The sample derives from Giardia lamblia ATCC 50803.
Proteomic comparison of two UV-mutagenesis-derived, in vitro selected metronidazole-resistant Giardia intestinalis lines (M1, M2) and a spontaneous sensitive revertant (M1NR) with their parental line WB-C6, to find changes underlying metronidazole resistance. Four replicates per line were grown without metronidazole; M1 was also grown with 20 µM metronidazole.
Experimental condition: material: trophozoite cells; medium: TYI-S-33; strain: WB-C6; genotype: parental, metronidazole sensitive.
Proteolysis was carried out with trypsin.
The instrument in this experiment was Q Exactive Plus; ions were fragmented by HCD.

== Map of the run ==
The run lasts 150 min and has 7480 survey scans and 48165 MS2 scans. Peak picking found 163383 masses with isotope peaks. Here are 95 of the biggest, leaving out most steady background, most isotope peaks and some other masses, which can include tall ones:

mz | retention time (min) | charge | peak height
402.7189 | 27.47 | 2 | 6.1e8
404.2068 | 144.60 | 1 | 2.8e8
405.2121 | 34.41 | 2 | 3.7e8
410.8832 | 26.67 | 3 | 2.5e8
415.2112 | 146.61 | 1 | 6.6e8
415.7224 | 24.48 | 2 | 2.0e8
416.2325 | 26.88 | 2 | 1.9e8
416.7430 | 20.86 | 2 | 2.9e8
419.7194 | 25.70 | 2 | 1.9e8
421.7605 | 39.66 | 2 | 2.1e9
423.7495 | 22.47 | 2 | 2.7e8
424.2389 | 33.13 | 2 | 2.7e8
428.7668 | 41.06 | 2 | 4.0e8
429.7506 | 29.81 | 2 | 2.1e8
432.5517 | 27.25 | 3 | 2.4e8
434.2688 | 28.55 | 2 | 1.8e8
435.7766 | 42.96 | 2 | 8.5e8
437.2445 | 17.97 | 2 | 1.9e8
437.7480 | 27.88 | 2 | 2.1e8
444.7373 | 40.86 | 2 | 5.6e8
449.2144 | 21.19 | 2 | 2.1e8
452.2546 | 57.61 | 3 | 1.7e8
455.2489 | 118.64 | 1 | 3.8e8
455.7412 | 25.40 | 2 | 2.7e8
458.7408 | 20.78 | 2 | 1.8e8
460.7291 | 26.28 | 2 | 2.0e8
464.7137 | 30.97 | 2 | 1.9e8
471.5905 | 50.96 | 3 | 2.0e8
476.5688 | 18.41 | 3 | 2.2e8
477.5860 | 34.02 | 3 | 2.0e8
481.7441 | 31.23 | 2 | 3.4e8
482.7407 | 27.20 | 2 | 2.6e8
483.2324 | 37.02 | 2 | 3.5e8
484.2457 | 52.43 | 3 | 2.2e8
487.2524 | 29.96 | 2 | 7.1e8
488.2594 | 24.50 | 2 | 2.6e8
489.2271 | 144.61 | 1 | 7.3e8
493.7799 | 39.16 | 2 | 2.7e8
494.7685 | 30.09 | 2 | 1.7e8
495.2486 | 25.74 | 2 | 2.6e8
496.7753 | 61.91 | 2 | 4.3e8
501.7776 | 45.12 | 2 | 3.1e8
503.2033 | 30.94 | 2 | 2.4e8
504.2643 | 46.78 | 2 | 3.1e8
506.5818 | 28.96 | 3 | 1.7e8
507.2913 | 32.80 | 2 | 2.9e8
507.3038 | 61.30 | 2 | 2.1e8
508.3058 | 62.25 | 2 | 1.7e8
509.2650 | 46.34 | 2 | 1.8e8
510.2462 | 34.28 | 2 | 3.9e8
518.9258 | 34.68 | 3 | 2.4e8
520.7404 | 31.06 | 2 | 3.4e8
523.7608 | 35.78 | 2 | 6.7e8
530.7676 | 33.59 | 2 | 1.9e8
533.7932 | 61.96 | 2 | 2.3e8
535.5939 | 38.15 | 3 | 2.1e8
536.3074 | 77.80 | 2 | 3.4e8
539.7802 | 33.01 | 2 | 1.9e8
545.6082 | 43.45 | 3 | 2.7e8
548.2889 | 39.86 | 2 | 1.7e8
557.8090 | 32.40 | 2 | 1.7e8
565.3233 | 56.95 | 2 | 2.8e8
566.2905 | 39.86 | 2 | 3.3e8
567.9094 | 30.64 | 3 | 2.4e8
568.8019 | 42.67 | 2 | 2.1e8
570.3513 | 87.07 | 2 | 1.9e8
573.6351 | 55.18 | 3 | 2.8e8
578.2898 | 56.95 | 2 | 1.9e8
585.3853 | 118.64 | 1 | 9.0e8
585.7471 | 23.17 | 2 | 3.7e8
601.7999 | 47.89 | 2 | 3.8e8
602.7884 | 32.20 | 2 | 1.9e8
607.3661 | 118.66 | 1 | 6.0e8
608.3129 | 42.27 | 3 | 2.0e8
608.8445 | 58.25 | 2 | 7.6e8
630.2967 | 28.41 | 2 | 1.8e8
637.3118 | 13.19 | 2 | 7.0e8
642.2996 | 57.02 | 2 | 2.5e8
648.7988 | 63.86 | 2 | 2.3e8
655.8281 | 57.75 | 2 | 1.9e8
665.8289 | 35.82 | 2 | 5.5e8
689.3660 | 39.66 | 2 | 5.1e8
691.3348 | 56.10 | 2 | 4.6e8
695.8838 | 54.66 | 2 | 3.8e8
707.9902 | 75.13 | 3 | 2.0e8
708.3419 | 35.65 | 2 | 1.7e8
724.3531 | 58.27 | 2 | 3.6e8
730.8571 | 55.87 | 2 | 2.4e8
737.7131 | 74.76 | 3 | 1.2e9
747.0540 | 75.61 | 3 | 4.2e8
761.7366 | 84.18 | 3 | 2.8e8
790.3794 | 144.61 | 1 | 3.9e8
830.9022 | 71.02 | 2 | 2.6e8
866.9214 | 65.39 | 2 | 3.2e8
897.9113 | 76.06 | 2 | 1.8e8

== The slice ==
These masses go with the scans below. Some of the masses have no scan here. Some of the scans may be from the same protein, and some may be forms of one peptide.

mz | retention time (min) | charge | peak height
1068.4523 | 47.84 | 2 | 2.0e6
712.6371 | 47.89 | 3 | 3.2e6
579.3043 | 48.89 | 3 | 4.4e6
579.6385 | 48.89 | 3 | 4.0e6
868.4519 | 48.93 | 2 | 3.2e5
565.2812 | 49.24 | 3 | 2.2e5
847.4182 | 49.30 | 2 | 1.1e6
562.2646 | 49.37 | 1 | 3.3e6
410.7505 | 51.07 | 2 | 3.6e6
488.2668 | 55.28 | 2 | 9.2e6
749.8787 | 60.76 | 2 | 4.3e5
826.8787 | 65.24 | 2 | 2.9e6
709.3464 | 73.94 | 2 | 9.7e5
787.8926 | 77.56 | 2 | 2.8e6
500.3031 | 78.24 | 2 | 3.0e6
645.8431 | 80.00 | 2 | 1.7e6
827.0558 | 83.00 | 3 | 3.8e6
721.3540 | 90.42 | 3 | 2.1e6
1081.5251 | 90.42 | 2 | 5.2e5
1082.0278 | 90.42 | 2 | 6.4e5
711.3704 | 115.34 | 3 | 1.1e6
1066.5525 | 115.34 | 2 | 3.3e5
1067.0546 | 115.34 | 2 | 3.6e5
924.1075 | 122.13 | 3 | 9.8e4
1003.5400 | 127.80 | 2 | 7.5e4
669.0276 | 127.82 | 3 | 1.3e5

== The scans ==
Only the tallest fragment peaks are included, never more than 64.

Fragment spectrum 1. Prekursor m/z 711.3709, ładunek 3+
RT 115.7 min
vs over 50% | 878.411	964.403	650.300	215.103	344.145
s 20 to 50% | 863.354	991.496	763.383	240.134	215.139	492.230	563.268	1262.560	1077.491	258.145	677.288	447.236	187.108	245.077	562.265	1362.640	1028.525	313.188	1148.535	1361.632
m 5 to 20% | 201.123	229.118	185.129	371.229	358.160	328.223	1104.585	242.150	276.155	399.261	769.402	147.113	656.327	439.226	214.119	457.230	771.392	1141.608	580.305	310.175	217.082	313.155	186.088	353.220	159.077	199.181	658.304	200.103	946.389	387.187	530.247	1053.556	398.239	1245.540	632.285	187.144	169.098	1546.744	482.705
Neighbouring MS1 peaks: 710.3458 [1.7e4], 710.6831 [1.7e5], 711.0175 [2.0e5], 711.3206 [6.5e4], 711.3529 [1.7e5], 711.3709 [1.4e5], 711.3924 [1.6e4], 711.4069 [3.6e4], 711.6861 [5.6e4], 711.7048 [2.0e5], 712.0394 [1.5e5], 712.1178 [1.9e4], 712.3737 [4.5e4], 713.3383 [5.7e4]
Peak labels:
* 147.113 = y1
* 159.077 = b2
* 240.134 = b3-H2O
* 258.145 = b3
* 276.155 = y2
* 353.220 = b4-H2O
* 371.229 = b4
* 387.187 = y3-H2O
* 492.230 = y4
* 563.268 = y5
* 632.285 = y6-H2O
* 650.300 = y6
* 763.383 = y7
* 878.411 = y8
* 991.496 = y9
* 1028.525 = b10
* 1104.585 = y10
* 1141.608 = b11
Peptide matches:
1. GTVLLQSAEELLDLSASEEK (confidence 99%)

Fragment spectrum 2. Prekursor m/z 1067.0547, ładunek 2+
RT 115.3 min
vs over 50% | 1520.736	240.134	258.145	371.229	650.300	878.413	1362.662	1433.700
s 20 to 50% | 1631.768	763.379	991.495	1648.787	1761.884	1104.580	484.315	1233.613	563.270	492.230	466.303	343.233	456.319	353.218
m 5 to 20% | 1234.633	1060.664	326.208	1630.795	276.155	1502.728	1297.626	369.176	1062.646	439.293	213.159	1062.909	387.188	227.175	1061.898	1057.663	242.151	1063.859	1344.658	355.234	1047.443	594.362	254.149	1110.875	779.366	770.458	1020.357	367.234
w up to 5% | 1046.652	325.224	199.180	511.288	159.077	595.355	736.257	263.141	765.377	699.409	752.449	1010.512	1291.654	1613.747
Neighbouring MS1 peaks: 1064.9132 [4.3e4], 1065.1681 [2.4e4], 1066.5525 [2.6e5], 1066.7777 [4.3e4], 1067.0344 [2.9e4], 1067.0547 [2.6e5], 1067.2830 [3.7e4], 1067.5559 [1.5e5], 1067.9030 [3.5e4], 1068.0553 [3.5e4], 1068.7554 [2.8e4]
Peak labels:
* 159.077 = b2
* 199.180 = LL-CO internal
* 213.159 = VL internal
* 227.175 = LL internal
* 240.134 = b3-H2O
* 242.151 = LQ internal
* 258.145 = b3
* 276.155 = y2
* 343.233 = a4
* 353.218 = b4-H2O
* 355.234 = LLQ internal
* 371.229 = b4
* 387.188 = y3-H2O
* 456.319 = a5
* 466.303 = b5-H2O
* 484.315 = b5
* 492.230 = y4
* 563.270 = y5
* 594.362 = b6-H2O
* 650.300 = y6
* 699.409 = b7
* 763.379 = y7
* 878.413 = y8
* 991.495 = y9
* 1010.512 = b10-H2O
* 1104.580 = y10
* 1233.613 = y11
* 1344.658 = y12-H2O
* 1362.662 = y12
* 1433.700 = y13
* 1502.728 = y14-H2O
* 1520.736 = y14
* 1630.795 = y15-H2O
* 1631.768 = y15-NH3
* 1648.787 = y15
* 1761.884 = y16
Peptide matches:
1. GTVLLQSAEELLDLSASEEK picked at isotope +1 (confidence 99%)

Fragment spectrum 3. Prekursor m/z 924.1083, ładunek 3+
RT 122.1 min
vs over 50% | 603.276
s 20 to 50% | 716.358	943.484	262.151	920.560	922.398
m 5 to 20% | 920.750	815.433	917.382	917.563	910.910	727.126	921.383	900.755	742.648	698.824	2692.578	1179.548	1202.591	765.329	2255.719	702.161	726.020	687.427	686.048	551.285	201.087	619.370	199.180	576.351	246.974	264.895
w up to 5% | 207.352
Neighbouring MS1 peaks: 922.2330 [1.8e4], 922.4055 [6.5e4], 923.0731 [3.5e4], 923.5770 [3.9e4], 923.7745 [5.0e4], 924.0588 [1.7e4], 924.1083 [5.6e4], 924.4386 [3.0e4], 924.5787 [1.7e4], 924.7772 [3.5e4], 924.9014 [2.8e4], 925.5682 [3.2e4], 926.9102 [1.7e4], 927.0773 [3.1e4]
Peak labels:
* 201.087 = AE internal
* 262.151 = y2
* 603.276 = y5
* 716.358 = y6
* 815.433 = y7
* 922.398 = b8-H2O
* 943.484 = y8
* 1179.548 = b11-H2O
* 1202.591 = y10
Peptide matches:
1. QSGYEDFLSGLVAEAC(cam)VQVIPEDSR picked at isotope +1 (confidence 90%)

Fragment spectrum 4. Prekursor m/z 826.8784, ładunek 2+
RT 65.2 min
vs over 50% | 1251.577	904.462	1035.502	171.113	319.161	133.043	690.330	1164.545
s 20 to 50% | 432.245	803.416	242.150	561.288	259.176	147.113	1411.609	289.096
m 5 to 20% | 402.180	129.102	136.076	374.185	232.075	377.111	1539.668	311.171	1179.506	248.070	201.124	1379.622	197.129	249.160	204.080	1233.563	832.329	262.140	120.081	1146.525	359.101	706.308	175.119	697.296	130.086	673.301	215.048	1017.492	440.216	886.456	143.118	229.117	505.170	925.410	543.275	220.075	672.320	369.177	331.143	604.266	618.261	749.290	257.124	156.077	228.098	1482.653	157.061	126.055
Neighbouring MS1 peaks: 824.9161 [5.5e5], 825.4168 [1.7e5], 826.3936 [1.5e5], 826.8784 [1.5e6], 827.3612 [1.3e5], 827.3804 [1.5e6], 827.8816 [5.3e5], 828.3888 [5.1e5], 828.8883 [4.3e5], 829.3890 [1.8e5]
Peak labels:
* 129.102 = y1-H2O
* 130.086 = y1-NH3
* 133.043 = imm. C(cam)
* 143.118 = a2
* 147.113 = y1
* 171.113 = b2
* 204.080 = AC(cam)-CO internal
* 220.075 = C(cam)S-CO internal
* 232.075 = AC(cam) internal
* 242.150 = b3
* 248.070 = C(cam)S internal
* 262.140 = y2
* 289.096 = GAC(cam) internal
* 319.161 = y3
* 359.101 = C(cam)SE-H2O internal
* 374.185 = a4
* 377.111 = C(cam)SE internal
* 402.180 = b4
* 432.245 = y4
* 543.275 = y5-H2O
* 561.288 = y5
* 618.261 = b6
* 672.320 = y6-H2O
* 673.301 = y6-NH3
* 690.330 = y6
* 697.296 = y12-H2O 2+
* 706.308 = y12 2+
* 749.290 = b7
* 803.416 = y7
* 832.329 = b8-H2O
* 886.456 = y8-H2O
* 904.462 = y8
* 1017.492 = y9-H2O
* 1035.502 = y9
* 1146.525 = y10-H2O
* 1164.545 = y10
* 1233.563 = y11-H2O
* 1251.577 = y11
* 1411.609 = y12
* 1482.653 = y13
* 1539.668 = y14
Peptide matches:
1. LGAC(cam)SEMTIEEIGDK (confidence 99%)

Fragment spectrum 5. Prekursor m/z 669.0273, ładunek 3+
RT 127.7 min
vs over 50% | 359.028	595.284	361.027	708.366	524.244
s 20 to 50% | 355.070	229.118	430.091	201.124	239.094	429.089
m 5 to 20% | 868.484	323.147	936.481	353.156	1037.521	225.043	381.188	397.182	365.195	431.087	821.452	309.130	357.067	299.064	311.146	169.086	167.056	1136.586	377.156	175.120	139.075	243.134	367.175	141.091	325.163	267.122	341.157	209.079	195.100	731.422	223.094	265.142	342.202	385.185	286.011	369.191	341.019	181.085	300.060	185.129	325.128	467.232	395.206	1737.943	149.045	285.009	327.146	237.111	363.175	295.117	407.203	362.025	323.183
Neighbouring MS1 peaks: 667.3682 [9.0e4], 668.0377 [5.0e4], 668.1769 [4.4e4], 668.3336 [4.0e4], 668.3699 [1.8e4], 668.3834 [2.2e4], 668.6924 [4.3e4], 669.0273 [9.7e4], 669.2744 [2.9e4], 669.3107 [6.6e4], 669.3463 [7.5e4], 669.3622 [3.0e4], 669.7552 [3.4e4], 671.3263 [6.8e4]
Peak labels:
* 175.120 = y1
* 201.124 = a2
* 229.118 = b2
* 342.202 = b3
* 467.232 = y3
* 524.244 = y4
* 595.284 = y5
* 708.366 = y6
* 821.452 = y7
* 868.484 = b8
* 936.481 = y8
* 1037.521 = y9
* 1136.586 = y10
Peptide matches:
1. DLLEQGLVVTDIIAGYER picked at isotope +1 (confidence 99%)

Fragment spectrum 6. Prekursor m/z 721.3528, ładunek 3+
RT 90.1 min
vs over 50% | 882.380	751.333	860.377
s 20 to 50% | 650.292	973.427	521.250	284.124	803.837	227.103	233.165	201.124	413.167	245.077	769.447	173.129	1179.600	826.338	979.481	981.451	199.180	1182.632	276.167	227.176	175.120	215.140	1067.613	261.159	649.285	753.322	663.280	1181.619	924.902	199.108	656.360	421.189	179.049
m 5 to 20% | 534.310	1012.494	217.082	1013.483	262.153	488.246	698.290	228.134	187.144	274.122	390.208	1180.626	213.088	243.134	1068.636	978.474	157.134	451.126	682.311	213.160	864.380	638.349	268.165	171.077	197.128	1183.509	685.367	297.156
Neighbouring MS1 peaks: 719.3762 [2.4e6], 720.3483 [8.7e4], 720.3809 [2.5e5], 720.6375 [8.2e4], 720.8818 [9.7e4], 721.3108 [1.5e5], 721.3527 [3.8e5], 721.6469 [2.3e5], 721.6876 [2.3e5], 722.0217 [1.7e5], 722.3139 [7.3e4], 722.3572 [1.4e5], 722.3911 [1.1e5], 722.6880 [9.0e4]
Peak labels:
* 175.120 = y1
* 199.180 = a2
* 227.176 = b2
* 262.153 = y2
* 268.165 = GLP internal
* 284.124 = PAD internal
* 390.208 = y3
* 413.167 = PADE internal
* 521.250 = y4
* 638.349 = b7-H2O
* 650.292 = y5
* 656.360 = b7
* 751.333 = y6
* 769.447 = b8
* 864.380 = y7-H2O
* 882.380 = y7
* 981.451 = y8
* 1181.619 = b12
* 1182.632 = b12 iso1
Peptide matches:
1. LLAETAGLPADEVMTEMQSR (confidence 99%)

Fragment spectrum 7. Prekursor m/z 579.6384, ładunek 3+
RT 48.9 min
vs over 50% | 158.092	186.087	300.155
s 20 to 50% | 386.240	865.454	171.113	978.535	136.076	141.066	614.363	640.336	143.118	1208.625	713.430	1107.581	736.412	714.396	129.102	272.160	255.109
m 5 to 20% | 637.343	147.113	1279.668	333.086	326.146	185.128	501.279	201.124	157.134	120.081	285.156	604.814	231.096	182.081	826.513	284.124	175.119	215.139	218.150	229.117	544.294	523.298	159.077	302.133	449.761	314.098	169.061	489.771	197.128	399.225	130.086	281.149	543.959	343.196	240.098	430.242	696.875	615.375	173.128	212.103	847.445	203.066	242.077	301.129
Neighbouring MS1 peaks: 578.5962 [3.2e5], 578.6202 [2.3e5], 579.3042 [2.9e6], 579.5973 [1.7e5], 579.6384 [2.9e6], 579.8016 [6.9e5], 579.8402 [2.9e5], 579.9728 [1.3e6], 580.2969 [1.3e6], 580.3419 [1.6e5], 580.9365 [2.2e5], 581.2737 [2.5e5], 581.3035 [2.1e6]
Peak labels:
* 129.102 = y1-H2O
* 130.086 = y1-NH3
* 141.066 = AS-H2O internal
* 147.113 = y1
* 157.134 = AI-CO internal
* 158.092 = a2
* 159.077 = AS internal
* 169.061 = b2-NH3
* 185.128 = AI internal
* 186.087 = b2
* 201.124 = y2-NH3
* 218.150 = y2
* 229.117 = EV internal
* 231.096 = TE internal
* 255.109 = b3-H2O
* 272.160 = y3-NH3
* 284.124 = ATE-H2O internal
* 302.133 = ATE internal
* 326.146 = b4-H2O
* 343.196 = ASAI internal
* 386.240 = y4
* 489.771 = y9 2+
* 523.298 = y5
* 604.814 = y11 2+
* 637.343 = y6
* 640.336 = y12 2+
* 696.875 = y13 2+
* 736.412 = y7
* 847.445 = y8-H2O
* 865.454 = y8
* 978.535 = y9
* 1107.581 = y10
* 1208.625 = y11
* 1279.668 = y12
Peptide matches:
1. NASAIATEIEVNHPAAK picked at isotope +1 (confidence 99%)

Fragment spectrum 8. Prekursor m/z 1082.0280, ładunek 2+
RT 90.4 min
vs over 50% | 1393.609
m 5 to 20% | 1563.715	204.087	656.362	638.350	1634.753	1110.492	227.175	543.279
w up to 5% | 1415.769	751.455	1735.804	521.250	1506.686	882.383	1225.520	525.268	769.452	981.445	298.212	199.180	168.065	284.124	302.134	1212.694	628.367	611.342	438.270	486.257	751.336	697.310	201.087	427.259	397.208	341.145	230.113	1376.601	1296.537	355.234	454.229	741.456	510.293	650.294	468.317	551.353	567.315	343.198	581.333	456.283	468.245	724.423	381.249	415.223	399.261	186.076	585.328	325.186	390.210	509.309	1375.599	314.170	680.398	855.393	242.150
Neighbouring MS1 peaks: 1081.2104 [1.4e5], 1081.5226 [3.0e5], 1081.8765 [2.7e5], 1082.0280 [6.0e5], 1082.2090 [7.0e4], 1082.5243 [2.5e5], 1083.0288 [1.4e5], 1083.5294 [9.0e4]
Peak labels:
* 199.180 = a2
* 201.087 = AE internal
* 227.175 = b2
* 230.113 = TAG internal
* 242.150 = AGL internal
* 284.124 = PAD internal
* 298.212 = b3
* 302.134 = AET internal
* 314.170 = LAE internal
* 343.198 = TAGL internal
* 390.210 = y3
* 397.208 = LPAD internal
* 399.261 = a4
* 427.259 = b4
* 510.293 = b5-H2O
* 521.250 = y4
* 581.333 = b6-H2O
* 628.367 = a7
* 638.350 = b7-H2O
* 650.294 = y5
* 656.362 = b7
* 697.310 = y12 2+
* 741.456 = a8
* 751.336 = y6
* 769.452 = b8
* 882.383 = y7
* 981.445 = y8
* 1110.492 = y9
* 1225.520 = y10
* 1375.599 = y12-H2O
* 1376.601 = y12-NH3
* 1393.609 = y12
* 1506.686 = y13
* 1563.715 = y14
* 1634.753 = y15
* 1735.804 = y16
Peptide matches:
1. LLAETAGLPADEVMTEMQSR picked at isotope +1 (confidence 99%)

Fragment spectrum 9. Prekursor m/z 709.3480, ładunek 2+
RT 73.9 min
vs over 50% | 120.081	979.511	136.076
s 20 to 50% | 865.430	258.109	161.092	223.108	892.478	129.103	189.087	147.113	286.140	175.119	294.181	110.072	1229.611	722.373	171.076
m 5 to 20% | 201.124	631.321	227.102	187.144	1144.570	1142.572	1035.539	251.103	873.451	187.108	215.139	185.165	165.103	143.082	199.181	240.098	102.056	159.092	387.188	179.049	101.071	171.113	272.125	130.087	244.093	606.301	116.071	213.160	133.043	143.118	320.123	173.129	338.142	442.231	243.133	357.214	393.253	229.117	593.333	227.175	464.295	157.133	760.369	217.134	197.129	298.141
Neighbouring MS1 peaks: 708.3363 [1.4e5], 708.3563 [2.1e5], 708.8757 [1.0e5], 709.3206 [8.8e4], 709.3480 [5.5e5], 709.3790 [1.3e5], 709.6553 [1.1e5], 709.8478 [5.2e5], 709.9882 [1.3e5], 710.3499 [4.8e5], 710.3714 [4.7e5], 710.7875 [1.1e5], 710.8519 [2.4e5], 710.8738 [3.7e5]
Peak labels:
* 102.056 = imm. E
* 120.081 = imm. F
* 129.103 = y1-H2O
* 130.087 = y1-NH3
* 136.076 = imm. Y
* 143.118 = GL-CO internal
* 147.113 = y1
* 161.092 = a2
* 171.076 = b2-H2O
* 171.113 = GL internal
* 189.087 = b2
* 215.139 = LE-CO internal
* 223.108 = SY-CO internal
* 243.133 = LE internal
* 251.103 = SY internal
* 258.109 = b3-H2O
* 294.181 = y2
* 387.188 = SGLE internal
* 393.253 = y3
* 593.333 = y5
* 606.301 = y11-H2O 2+
* 722.373 = y6
* 892.478 = y8
* 979.511 = y9
* 1142.572 = y10
* 1229.611 = y11
Peptide matches:
1. TSSYSGLEEAVFK (confidence 99%)

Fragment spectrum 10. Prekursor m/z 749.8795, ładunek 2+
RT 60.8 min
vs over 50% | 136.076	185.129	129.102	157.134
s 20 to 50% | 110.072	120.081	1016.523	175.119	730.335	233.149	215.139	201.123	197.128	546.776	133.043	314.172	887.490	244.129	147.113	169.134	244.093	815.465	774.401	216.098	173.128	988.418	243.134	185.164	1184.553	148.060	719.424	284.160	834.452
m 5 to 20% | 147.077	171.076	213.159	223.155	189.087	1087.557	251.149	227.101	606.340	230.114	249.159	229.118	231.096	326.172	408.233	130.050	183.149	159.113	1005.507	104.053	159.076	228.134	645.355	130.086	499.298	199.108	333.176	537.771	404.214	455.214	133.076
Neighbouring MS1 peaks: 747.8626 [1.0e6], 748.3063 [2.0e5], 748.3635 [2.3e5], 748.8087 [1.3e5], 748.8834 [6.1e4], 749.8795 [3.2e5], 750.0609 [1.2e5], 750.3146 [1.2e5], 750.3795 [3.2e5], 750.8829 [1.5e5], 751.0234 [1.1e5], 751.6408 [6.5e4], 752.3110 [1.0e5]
Peak labels:
* 110.072 = imm. H
* 215.139 = y2-H2O
* 223.155 = a2
* 233.149 = y2
* 251.149 = b2
* 537.771 = b10-H2O 2+
* 546.776 = b10 2+
* 606.340 = b5
* 719.424 = b6
* 834.452 = b7
* 1005.507 = b9
Peptide matches:
1. HILNQLDGNSSSTL (confidence 99%)

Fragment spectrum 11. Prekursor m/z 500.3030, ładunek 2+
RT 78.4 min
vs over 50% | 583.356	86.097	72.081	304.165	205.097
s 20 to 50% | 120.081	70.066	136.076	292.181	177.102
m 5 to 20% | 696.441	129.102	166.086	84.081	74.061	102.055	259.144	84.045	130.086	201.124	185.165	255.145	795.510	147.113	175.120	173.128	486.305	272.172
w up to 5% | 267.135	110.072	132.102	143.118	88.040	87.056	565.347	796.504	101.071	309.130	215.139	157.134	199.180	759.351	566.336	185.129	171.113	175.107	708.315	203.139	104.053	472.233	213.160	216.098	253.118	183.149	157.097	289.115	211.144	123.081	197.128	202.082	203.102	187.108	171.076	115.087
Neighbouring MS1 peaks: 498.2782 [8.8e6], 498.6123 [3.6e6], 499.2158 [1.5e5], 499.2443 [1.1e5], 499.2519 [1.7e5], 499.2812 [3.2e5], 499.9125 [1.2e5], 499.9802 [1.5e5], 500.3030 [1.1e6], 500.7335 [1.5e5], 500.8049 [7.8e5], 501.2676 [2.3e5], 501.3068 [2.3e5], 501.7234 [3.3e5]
Peak labels:
* 70.066 = imm. P
* 72.081 = imm. V
* 74.061 = imm. T
* 86.097 = imm. L/I
* 120.081 = imm. F
* 175.120 = y1
* 177.102 = a2
* 183.149 = IP-CO internal
* 185.165 = VI-CO internal
* 197.128 = TL-H2O internal
* 205.097 = b2
* 211.144 = IP internal
* 213.160 = VI internal
* 215.139 = TL internal
* 255.145 = y2-NH3
* 272.172 = y2
* 292.181 = y5 2+
* 304.165 = b3
* 486.305 = y4
* 565.347 = y5-H2O
* 566.336 = y5-NH3
* 583.356 = y5
* 696.441 = y6
* 795.510 = y7
Peptide matches:
1. GFVIPTLPR (confidence 99%)

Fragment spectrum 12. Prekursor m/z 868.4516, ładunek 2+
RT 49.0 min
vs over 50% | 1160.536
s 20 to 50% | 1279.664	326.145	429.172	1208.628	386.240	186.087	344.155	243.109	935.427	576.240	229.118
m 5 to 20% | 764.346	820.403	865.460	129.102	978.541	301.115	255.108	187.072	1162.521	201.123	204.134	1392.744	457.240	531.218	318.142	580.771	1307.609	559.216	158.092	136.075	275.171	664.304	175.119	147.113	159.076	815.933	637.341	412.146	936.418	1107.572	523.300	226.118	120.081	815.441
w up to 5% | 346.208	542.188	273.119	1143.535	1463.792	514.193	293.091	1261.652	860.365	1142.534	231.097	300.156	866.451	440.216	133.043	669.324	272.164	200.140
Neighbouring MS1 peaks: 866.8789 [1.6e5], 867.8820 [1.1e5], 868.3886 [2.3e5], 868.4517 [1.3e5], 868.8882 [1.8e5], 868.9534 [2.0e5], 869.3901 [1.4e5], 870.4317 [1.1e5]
Peak labels:
* 129.102 = y1-H2O
* 147.113 = y1
* 158.092 = a2
* 186.087 = b2
* 200.140 = y2-H2O
* 201.123 = y2-NH3
* 255.108 = b3-H2O
* 272.164 = y3-NH3
* 273.119 = b3
* 326.145 = b4-H2O
* 344.155 = b4
* 386.240 = y4
* 440.216 = b5-NH3
* 457.240 = b5
* 523.300 = y5
* 637.341 = y6
* 865.460 = y8
* 978.541 = y9
* 1107.572 = y10
* 1208.628 = y11
* 1261.652 = y12-H2O
* 1279.664 = y12
* 1392.744 = y13
* 1463.792 = y14
Peptide matches:
1. NASAIATEIEVNHPAAK (confidence 99%)

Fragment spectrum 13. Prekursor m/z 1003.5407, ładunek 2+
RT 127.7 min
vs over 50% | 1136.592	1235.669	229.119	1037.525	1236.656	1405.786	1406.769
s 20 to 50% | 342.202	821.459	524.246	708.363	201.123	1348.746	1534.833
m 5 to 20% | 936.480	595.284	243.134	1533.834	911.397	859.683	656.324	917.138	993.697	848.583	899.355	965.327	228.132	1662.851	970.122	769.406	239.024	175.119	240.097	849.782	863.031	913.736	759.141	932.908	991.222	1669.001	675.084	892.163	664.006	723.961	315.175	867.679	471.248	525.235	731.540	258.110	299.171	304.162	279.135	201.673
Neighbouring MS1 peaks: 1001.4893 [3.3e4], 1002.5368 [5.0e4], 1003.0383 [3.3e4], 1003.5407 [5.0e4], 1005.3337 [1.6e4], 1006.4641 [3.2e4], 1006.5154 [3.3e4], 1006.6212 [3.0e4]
Peak labels:
* 175.119 = y1
* 201.123 = a2
* 229.119 = b2
* 240.097 = EQ-H2O internal
* 243.134 = LE internal
* 258.110 = EQ internal
* 299.171 = QGL internal
* 304.162 = y2
* 342.202 = b3
* 471.248 = b4
* 524.246 = y4
* 595.284 = y5
* 656.324 = b6
* 708.363 = y6
* 769.406 = b7
* 821.459 = y7
* 936.480 = y8
* 1037.525 = y9
* 1136.592 = y10
* 1235.669 = y11
* 1348.746 = y12
* 1405.786 = y13
* 1533.834 = y14
* 1534.833 = y14 iso1
* 1662.851 = y15
Peptide matches:
1. DLLEQGLVVTDIIAGYER picked at isotope +2 (confidence 99%)

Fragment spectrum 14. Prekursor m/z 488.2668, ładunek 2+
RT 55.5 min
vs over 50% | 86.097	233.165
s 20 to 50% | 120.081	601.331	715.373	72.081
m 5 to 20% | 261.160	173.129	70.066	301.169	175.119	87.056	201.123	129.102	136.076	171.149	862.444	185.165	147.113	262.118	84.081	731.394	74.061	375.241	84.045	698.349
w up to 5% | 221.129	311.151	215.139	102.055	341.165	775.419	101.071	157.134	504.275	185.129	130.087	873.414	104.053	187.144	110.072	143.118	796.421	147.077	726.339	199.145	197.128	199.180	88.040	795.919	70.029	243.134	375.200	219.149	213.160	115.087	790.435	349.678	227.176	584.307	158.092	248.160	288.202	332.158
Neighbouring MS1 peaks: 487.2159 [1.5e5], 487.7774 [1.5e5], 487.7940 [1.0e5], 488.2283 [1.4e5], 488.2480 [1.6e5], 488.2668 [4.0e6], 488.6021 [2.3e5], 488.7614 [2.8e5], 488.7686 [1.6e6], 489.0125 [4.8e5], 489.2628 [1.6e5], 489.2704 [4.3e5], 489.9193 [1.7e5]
Peak labels:
* 70.066 = imm. P
* 84.045 = imm. E-H2O
* 86.097 = imm. L/I
* 87.056 = imm. N
* 102.055 = imm. E
* 120.081 = imm. F
* 158.092 = y1-NH3
* 173.129 = SI-CO internal
* 175.119 = y1
* 201.123 = SI internal
* 233.165 = a2
* 261.160 = b2
* 262.118 = FN internal
* 288.202 = y2
* 301.169 = y5 2+
* 349.678 = y6-NH3 2+
* 375.200 = b3
* 504.275 = y4
* 584.307 = y5-NH3
* 601.331 = y5
* 698.349 = y6-NH3
* 715.373 = y6
* 862.444 = y7
Peptide matches:
1. LFNPESIR (confidence 99%)

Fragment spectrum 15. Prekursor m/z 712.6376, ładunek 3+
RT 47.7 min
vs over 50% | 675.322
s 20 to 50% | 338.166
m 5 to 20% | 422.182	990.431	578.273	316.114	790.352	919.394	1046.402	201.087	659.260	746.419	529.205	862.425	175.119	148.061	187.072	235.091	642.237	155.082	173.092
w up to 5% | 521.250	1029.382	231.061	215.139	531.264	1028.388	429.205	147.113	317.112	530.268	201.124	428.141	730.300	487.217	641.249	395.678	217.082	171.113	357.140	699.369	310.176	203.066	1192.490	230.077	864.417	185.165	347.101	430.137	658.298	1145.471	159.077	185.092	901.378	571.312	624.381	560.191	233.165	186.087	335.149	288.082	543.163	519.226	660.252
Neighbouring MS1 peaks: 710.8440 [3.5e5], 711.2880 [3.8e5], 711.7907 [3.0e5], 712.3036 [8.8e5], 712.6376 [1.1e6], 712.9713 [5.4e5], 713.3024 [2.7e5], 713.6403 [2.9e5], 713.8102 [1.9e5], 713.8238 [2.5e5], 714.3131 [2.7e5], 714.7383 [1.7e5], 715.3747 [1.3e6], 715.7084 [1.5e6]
Peak labels:
* 155.082 = PG internal
* 159.077 = SA internal
* 171.113 = VA internal
* 173.092 = AE-CO internal
* 175.119 = y1
* 186.087 = AN internal
* 201.087 = AE internal
* 203.066 = a2
* 230.077 = DGG internal
* 231.061 = b2
* 288.082 = b3
* 316.114 = AED internal
* 335.149 = y2
* 338.166 = y6 2+
* 395.678 = y7 2+
* 422.182 = y3
* 428.141 = b5-H2O
* 521.250 = y4
* 543.163 = b6-NH3
* 560.191 = b6
* 578.273 = y5
* 641.249 = b7-H2O
* 642.237 = b7-NH3
* 658.298 = y6-NH3
* 659.260 = b7
* 675.322 = y6
* 730.300 = b8
* 790.352 = y7
* 901.378 = y8-H2O
* 919.394 = y8
* 990.431 = y9
* 1028.388 = b12-H2O
* 1029.382 = b12-NH3
* 1046.402 = b12
* 1145.471 = b13
Peptide matches:
1. DDGSANVASDGGVAEDPGVSC(cam)R picked at isotope +1 (confidence 99%)

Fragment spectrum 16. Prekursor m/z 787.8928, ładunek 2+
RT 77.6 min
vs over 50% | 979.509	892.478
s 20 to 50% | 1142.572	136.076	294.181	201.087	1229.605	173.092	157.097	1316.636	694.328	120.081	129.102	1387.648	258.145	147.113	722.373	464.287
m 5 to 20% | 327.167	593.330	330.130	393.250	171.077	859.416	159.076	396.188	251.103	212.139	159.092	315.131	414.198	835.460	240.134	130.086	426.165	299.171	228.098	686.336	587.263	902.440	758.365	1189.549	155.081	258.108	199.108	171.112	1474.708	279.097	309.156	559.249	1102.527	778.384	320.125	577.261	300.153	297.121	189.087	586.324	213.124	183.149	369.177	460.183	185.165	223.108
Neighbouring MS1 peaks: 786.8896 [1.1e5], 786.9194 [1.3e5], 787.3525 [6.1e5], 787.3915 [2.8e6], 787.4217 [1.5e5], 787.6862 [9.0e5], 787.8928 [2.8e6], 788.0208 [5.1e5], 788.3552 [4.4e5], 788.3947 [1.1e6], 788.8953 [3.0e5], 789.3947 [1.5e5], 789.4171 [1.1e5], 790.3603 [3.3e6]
Peak labels:
* 120.081 = imm. F
* 129.102 = a2
* 130.086 = y1-NH3
* 136.076 = imm. Y
* 147.113 = y1
* 157.097 = b2
* 159.076 = GT internal
* 171.077 = TS-H2O internal
* 171.112 = GL internal
* 173.092 = EA-CO internal
* 189.087 = TS internal
* 201.087 = EA internal
* 223.108 = SY-CO internal
* 240.134 = b3-H2O
* 251.103 = SY internal
* 258.145 = b3
* 294.181 = y2
* 300.153 = GLE internal
* 327.167 = b4-H2O
* 330.130 = EEA internal
* 393.250 = y3
* 414.198 = b5-H2O
* 464.287 = y4
* 577.261 = b6-H2O
* 593.330 = y5
* 722.373 = y6
* 778.384 = p-H2O 2+
* 835.460 = y7
* 892.478 = y8
* 979.509 = y9
* 1142.572 = y10
* 1229.605 = y11
* 1316.636 = y12
* 1474.708 = y14
Peptide matches:
1. VGTSSYSGLEEAVFK picked at isotope +1 (confidence 99%)

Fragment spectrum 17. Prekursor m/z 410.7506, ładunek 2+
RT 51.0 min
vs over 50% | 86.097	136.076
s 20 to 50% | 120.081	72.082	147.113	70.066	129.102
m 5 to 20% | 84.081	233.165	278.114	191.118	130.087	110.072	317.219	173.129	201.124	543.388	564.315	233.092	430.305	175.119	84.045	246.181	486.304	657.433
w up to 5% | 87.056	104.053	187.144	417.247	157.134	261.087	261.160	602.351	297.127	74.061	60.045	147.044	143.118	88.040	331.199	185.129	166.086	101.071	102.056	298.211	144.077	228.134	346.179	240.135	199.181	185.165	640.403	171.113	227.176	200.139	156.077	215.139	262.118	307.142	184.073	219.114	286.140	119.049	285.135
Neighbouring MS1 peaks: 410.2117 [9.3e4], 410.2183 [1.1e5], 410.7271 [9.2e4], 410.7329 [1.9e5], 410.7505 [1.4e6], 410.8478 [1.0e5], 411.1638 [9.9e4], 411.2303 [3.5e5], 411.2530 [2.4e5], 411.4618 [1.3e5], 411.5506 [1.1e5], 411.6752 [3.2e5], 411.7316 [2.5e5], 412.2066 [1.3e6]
Peak labels:
* 72.082 = imm. V
* 84.081 = imm. K-NH3
* 86.097 = imm. L/I
* 87.056 = imm. N
* 129.102 = y1-H2O
* 130.087 = y1-NH3
* 136.076 = imm. Y
* 143.118 = AV-CO internal
* 147.113 = y1
* 157.134 = LA-CO internal
* 171.113 = AV internal
* 185.129 = LA internal
* 199.181 = IL-CO internal
* 200.139 = NI-CO internal
* 227.176 = IL internal
* 228.134 = NI internal
* 246.181 = y2
* 261.087 = b2-NH3
* 278.114 = b2
* 298.211 = ILA internal
* 317.219 = y3
* 430.305 = y4
* 543.388 = y5
* 640.403 = y6-NH3
* 657.433 = y6
Peptide matches:
1. YNILAVK (confidence 99%)

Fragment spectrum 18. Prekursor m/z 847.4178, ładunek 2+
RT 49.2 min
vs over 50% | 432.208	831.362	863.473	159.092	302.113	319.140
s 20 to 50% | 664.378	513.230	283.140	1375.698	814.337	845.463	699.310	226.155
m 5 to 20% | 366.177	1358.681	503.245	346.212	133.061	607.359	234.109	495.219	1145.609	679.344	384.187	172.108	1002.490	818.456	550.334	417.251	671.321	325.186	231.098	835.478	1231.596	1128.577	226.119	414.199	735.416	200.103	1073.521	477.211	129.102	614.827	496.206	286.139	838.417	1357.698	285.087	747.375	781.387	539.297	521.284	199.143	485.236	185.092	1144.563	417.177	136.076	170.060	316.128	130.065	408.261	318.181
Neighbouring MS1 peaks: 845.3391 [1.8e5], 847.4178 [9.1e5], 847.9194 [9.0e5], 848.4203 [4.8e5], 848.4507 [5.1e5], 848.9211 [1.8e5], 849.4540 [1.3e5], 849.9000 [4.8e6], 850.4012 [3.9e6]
Peak labels:
* 133.061 = y1
* 159.092 = imm. W
* 172.108 = a2
* 200.103 = b2
* 226.119 = PQ internal
* 226.155 = PK internal
* 231.098 = TE internal
* 283.140 = PGQ internal
* 302.113 = y2-NH3
* 316.128 = EW internal
* 319.140 = y2
* 325.186 = PQV internal
* 384.187 = PGQT internal
* 417.177 = TEW internal
* 513.230 = PGQTE internal
* 521.284 = b6-H2O
* 539.297 = b6
* 550.334 = PKPQV internal
* 614.827 = b13-H2O 2+
* 679.344 = b14-H2O 2+
* 699.310 = PGQTEW internal
* 747.375 = b8-NH3
* 781.387 = b15 2+
* 814.337 = y7-NH3
* 831.362 = y7
* 835.478 = a9
* 838.417 = p-H2O 2+
* 845.463 = b9-H2O
* 863.473 = b9
* 1128.577 = b12-NH3
* 1145.609 = b12
* 1357.698 = b14-H2O
* 1358.681 = b14-NH3
* 1375.698 = b14
Peptide matches:
1. QAGGPKPQVPGQTEWN (confidence 90%)

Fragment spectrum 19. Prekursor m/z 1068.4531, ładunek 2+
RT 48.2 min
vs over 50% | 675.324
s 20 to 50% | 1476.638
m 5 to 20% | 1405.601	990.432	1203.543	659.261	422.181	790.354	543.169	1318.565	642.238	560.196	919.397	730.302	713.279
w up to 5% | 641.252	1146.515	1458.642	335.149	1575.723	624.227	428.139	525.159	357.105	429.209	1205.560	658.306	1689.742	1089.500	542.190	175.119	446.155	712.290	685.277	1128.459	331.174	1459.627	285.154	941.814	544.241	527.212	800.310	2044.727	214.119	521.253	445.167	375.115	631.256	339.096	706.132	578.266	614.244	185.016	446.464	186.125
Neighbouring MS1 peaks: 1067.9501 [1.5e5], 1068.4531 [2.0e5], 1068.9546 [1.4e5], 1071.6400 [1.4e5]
Peak labels:
* 175.119 = y1
* 186.125 = NV-CO internal
* 214.119 = NV internal
* 285.154 = ANV internal
* 335.149 = y2
* 357.105 = b4-H2O
* 375.115 = b4
* 422.181 = y3
* 428.139 = b5-H2O
* 446.155 = b5
* 521.253 = y4
* 542.190 = b6-H2O
* 543.169 = b6-NH3
* 560.196 = b6
* 578.266 = y5
* 641.252 = b7-H2O
* 642.238 = b7-NH3
* 658.306 = y6-NH3
* 659.261 = b7
* 675.324 = y6
* 712.290 = b8-H2O
* 713.279 = b8-NH3
* 730.302 = b8
* 790.354 = y7
* 800.310 = b9-NH3
* 919.397 = y8
* 990.432 = y9
* 1089.500 = y10
* 1128.459 = b13-NH3
* 1146.515 = y11
* 1203.543 = y12
* 1318.565 = y13
* 1405.601 = y14
* 1458.642 = y15-H2O
* 1459.627 = y15-NH3
* 1476.638 = y15
* 1575.723 = y16
* 1689.742 = y17
Peptide matches:
1. DDGSANVASDGGVAEDPGVSC(cam)R picked at isotope +1 (confidence 99%)

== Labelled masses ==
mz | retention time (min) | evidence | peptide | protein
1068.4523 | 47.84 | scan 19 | DDGSANVASDGGVAEDPGVSC(cam)R picked at isotope +1 | CCT-theta (A8BAU7)
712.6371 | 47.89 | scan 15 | DDGSANVASDGGVAEDPGVSC(cam)R picked at isotope +1 | CCT-theta (A8BAU7)
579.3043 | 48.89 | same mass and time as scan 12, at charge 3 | NASAIATEIEVNHPAAK | CCT-theta (A8BAU7)
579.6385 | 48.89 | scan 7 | NASAIATEIEVNHPAAK picked at isotope +1 | CCT-theta (A8BAU7)
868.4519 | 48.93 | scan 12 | NASAIATEIEVNHPAAK | CCT-theta (A8BAU7)
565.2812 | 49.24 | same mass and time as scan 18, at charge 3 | QAGGPKPQVPGQTEWN | CCT-theta (A8BAU7)
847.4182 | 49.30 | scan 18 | QAGGPKPQVPGQTEWN | CCT-theta (A8BAU7)
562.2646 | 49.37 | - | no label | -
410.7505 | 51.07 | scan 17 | YNILAVK | CCT-theta (A8BAU7)
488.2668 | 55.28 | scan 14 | LFNPESIR | CCT-theta (A8BAU7)
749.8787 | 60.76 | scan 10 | HILNQLDGNSSSTL | CCT-theta (A8BAU7)
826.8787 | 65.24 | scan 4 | LGAC(cam)SEMTIEEIGDK | CCT-theta (A8BAU7)
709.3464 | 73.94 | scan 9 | TSSYSGLEEAVFK | CCT-theta (A8BAU7)
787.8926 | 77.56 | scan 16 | VGTSSYSGLEEAVFK picked at isotope +1 | CCT-theta (A8BAU7)
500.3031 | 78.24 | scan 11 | GFVIPTLPR | CCT-theta (A8BAU7)
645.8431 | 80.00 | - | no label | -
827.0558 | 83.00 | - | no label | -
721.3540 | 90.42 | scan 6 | LLAETAGLPADEVMTEMQSR | CCT-theta (A8BAU7)
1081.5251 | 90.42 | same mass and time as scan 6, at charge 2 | LLAETAGLPADEVMTEMQSR | CCT-theta (A8BAU7)
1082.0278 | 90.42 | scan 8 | LLAETAGLPADEVMTEMQSR picked at isotope +1 | CCT-theta (A8BAU7)
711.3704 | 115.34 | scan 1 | GTVLLQSAEELLDLSASEEK | CCT-theta (A8BAU7)
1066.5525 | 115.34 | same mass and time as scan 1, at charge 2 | GTVLLQSAEELLDLSASEEK | CCT-theta (A8BAU7)
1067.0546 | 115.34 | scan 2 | GTVLLQSAEELLDLSASEEK picked at isotope +1 | CCT-theta (A8BAU7)
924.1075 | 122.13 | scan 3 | QSGYEDFLSGLVAEAC(cam)VQVIPEDSR picked at isotope +1 | CCT-theta (A8BAU7)
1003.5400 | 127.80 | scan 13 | DLLEQGLVVTDIIAGYER picked at isotope +2 | CCT-theta (A8BAU7)
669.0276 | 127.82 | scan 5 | DLLEQGLVVTDIIAGYER picked at isotope +1 | CCT-theta (A8BAU7)

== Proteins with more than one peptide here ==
- Scans 1, 2, 3, 4, 5, 6, 7, 8, 9, 10, 11, 12, 13, 14, 15, 16, 17, 18 and 19: 14 peptides of CCT-theta (GL50803_0013500, A8BAU7). These scans cover residues 11-25, 62-78, 111-128, 132-145, 171-203, 220-228, 255-274, 308-314, 344-358, 365-386, 467-486 and 548-563 of its 563 residues.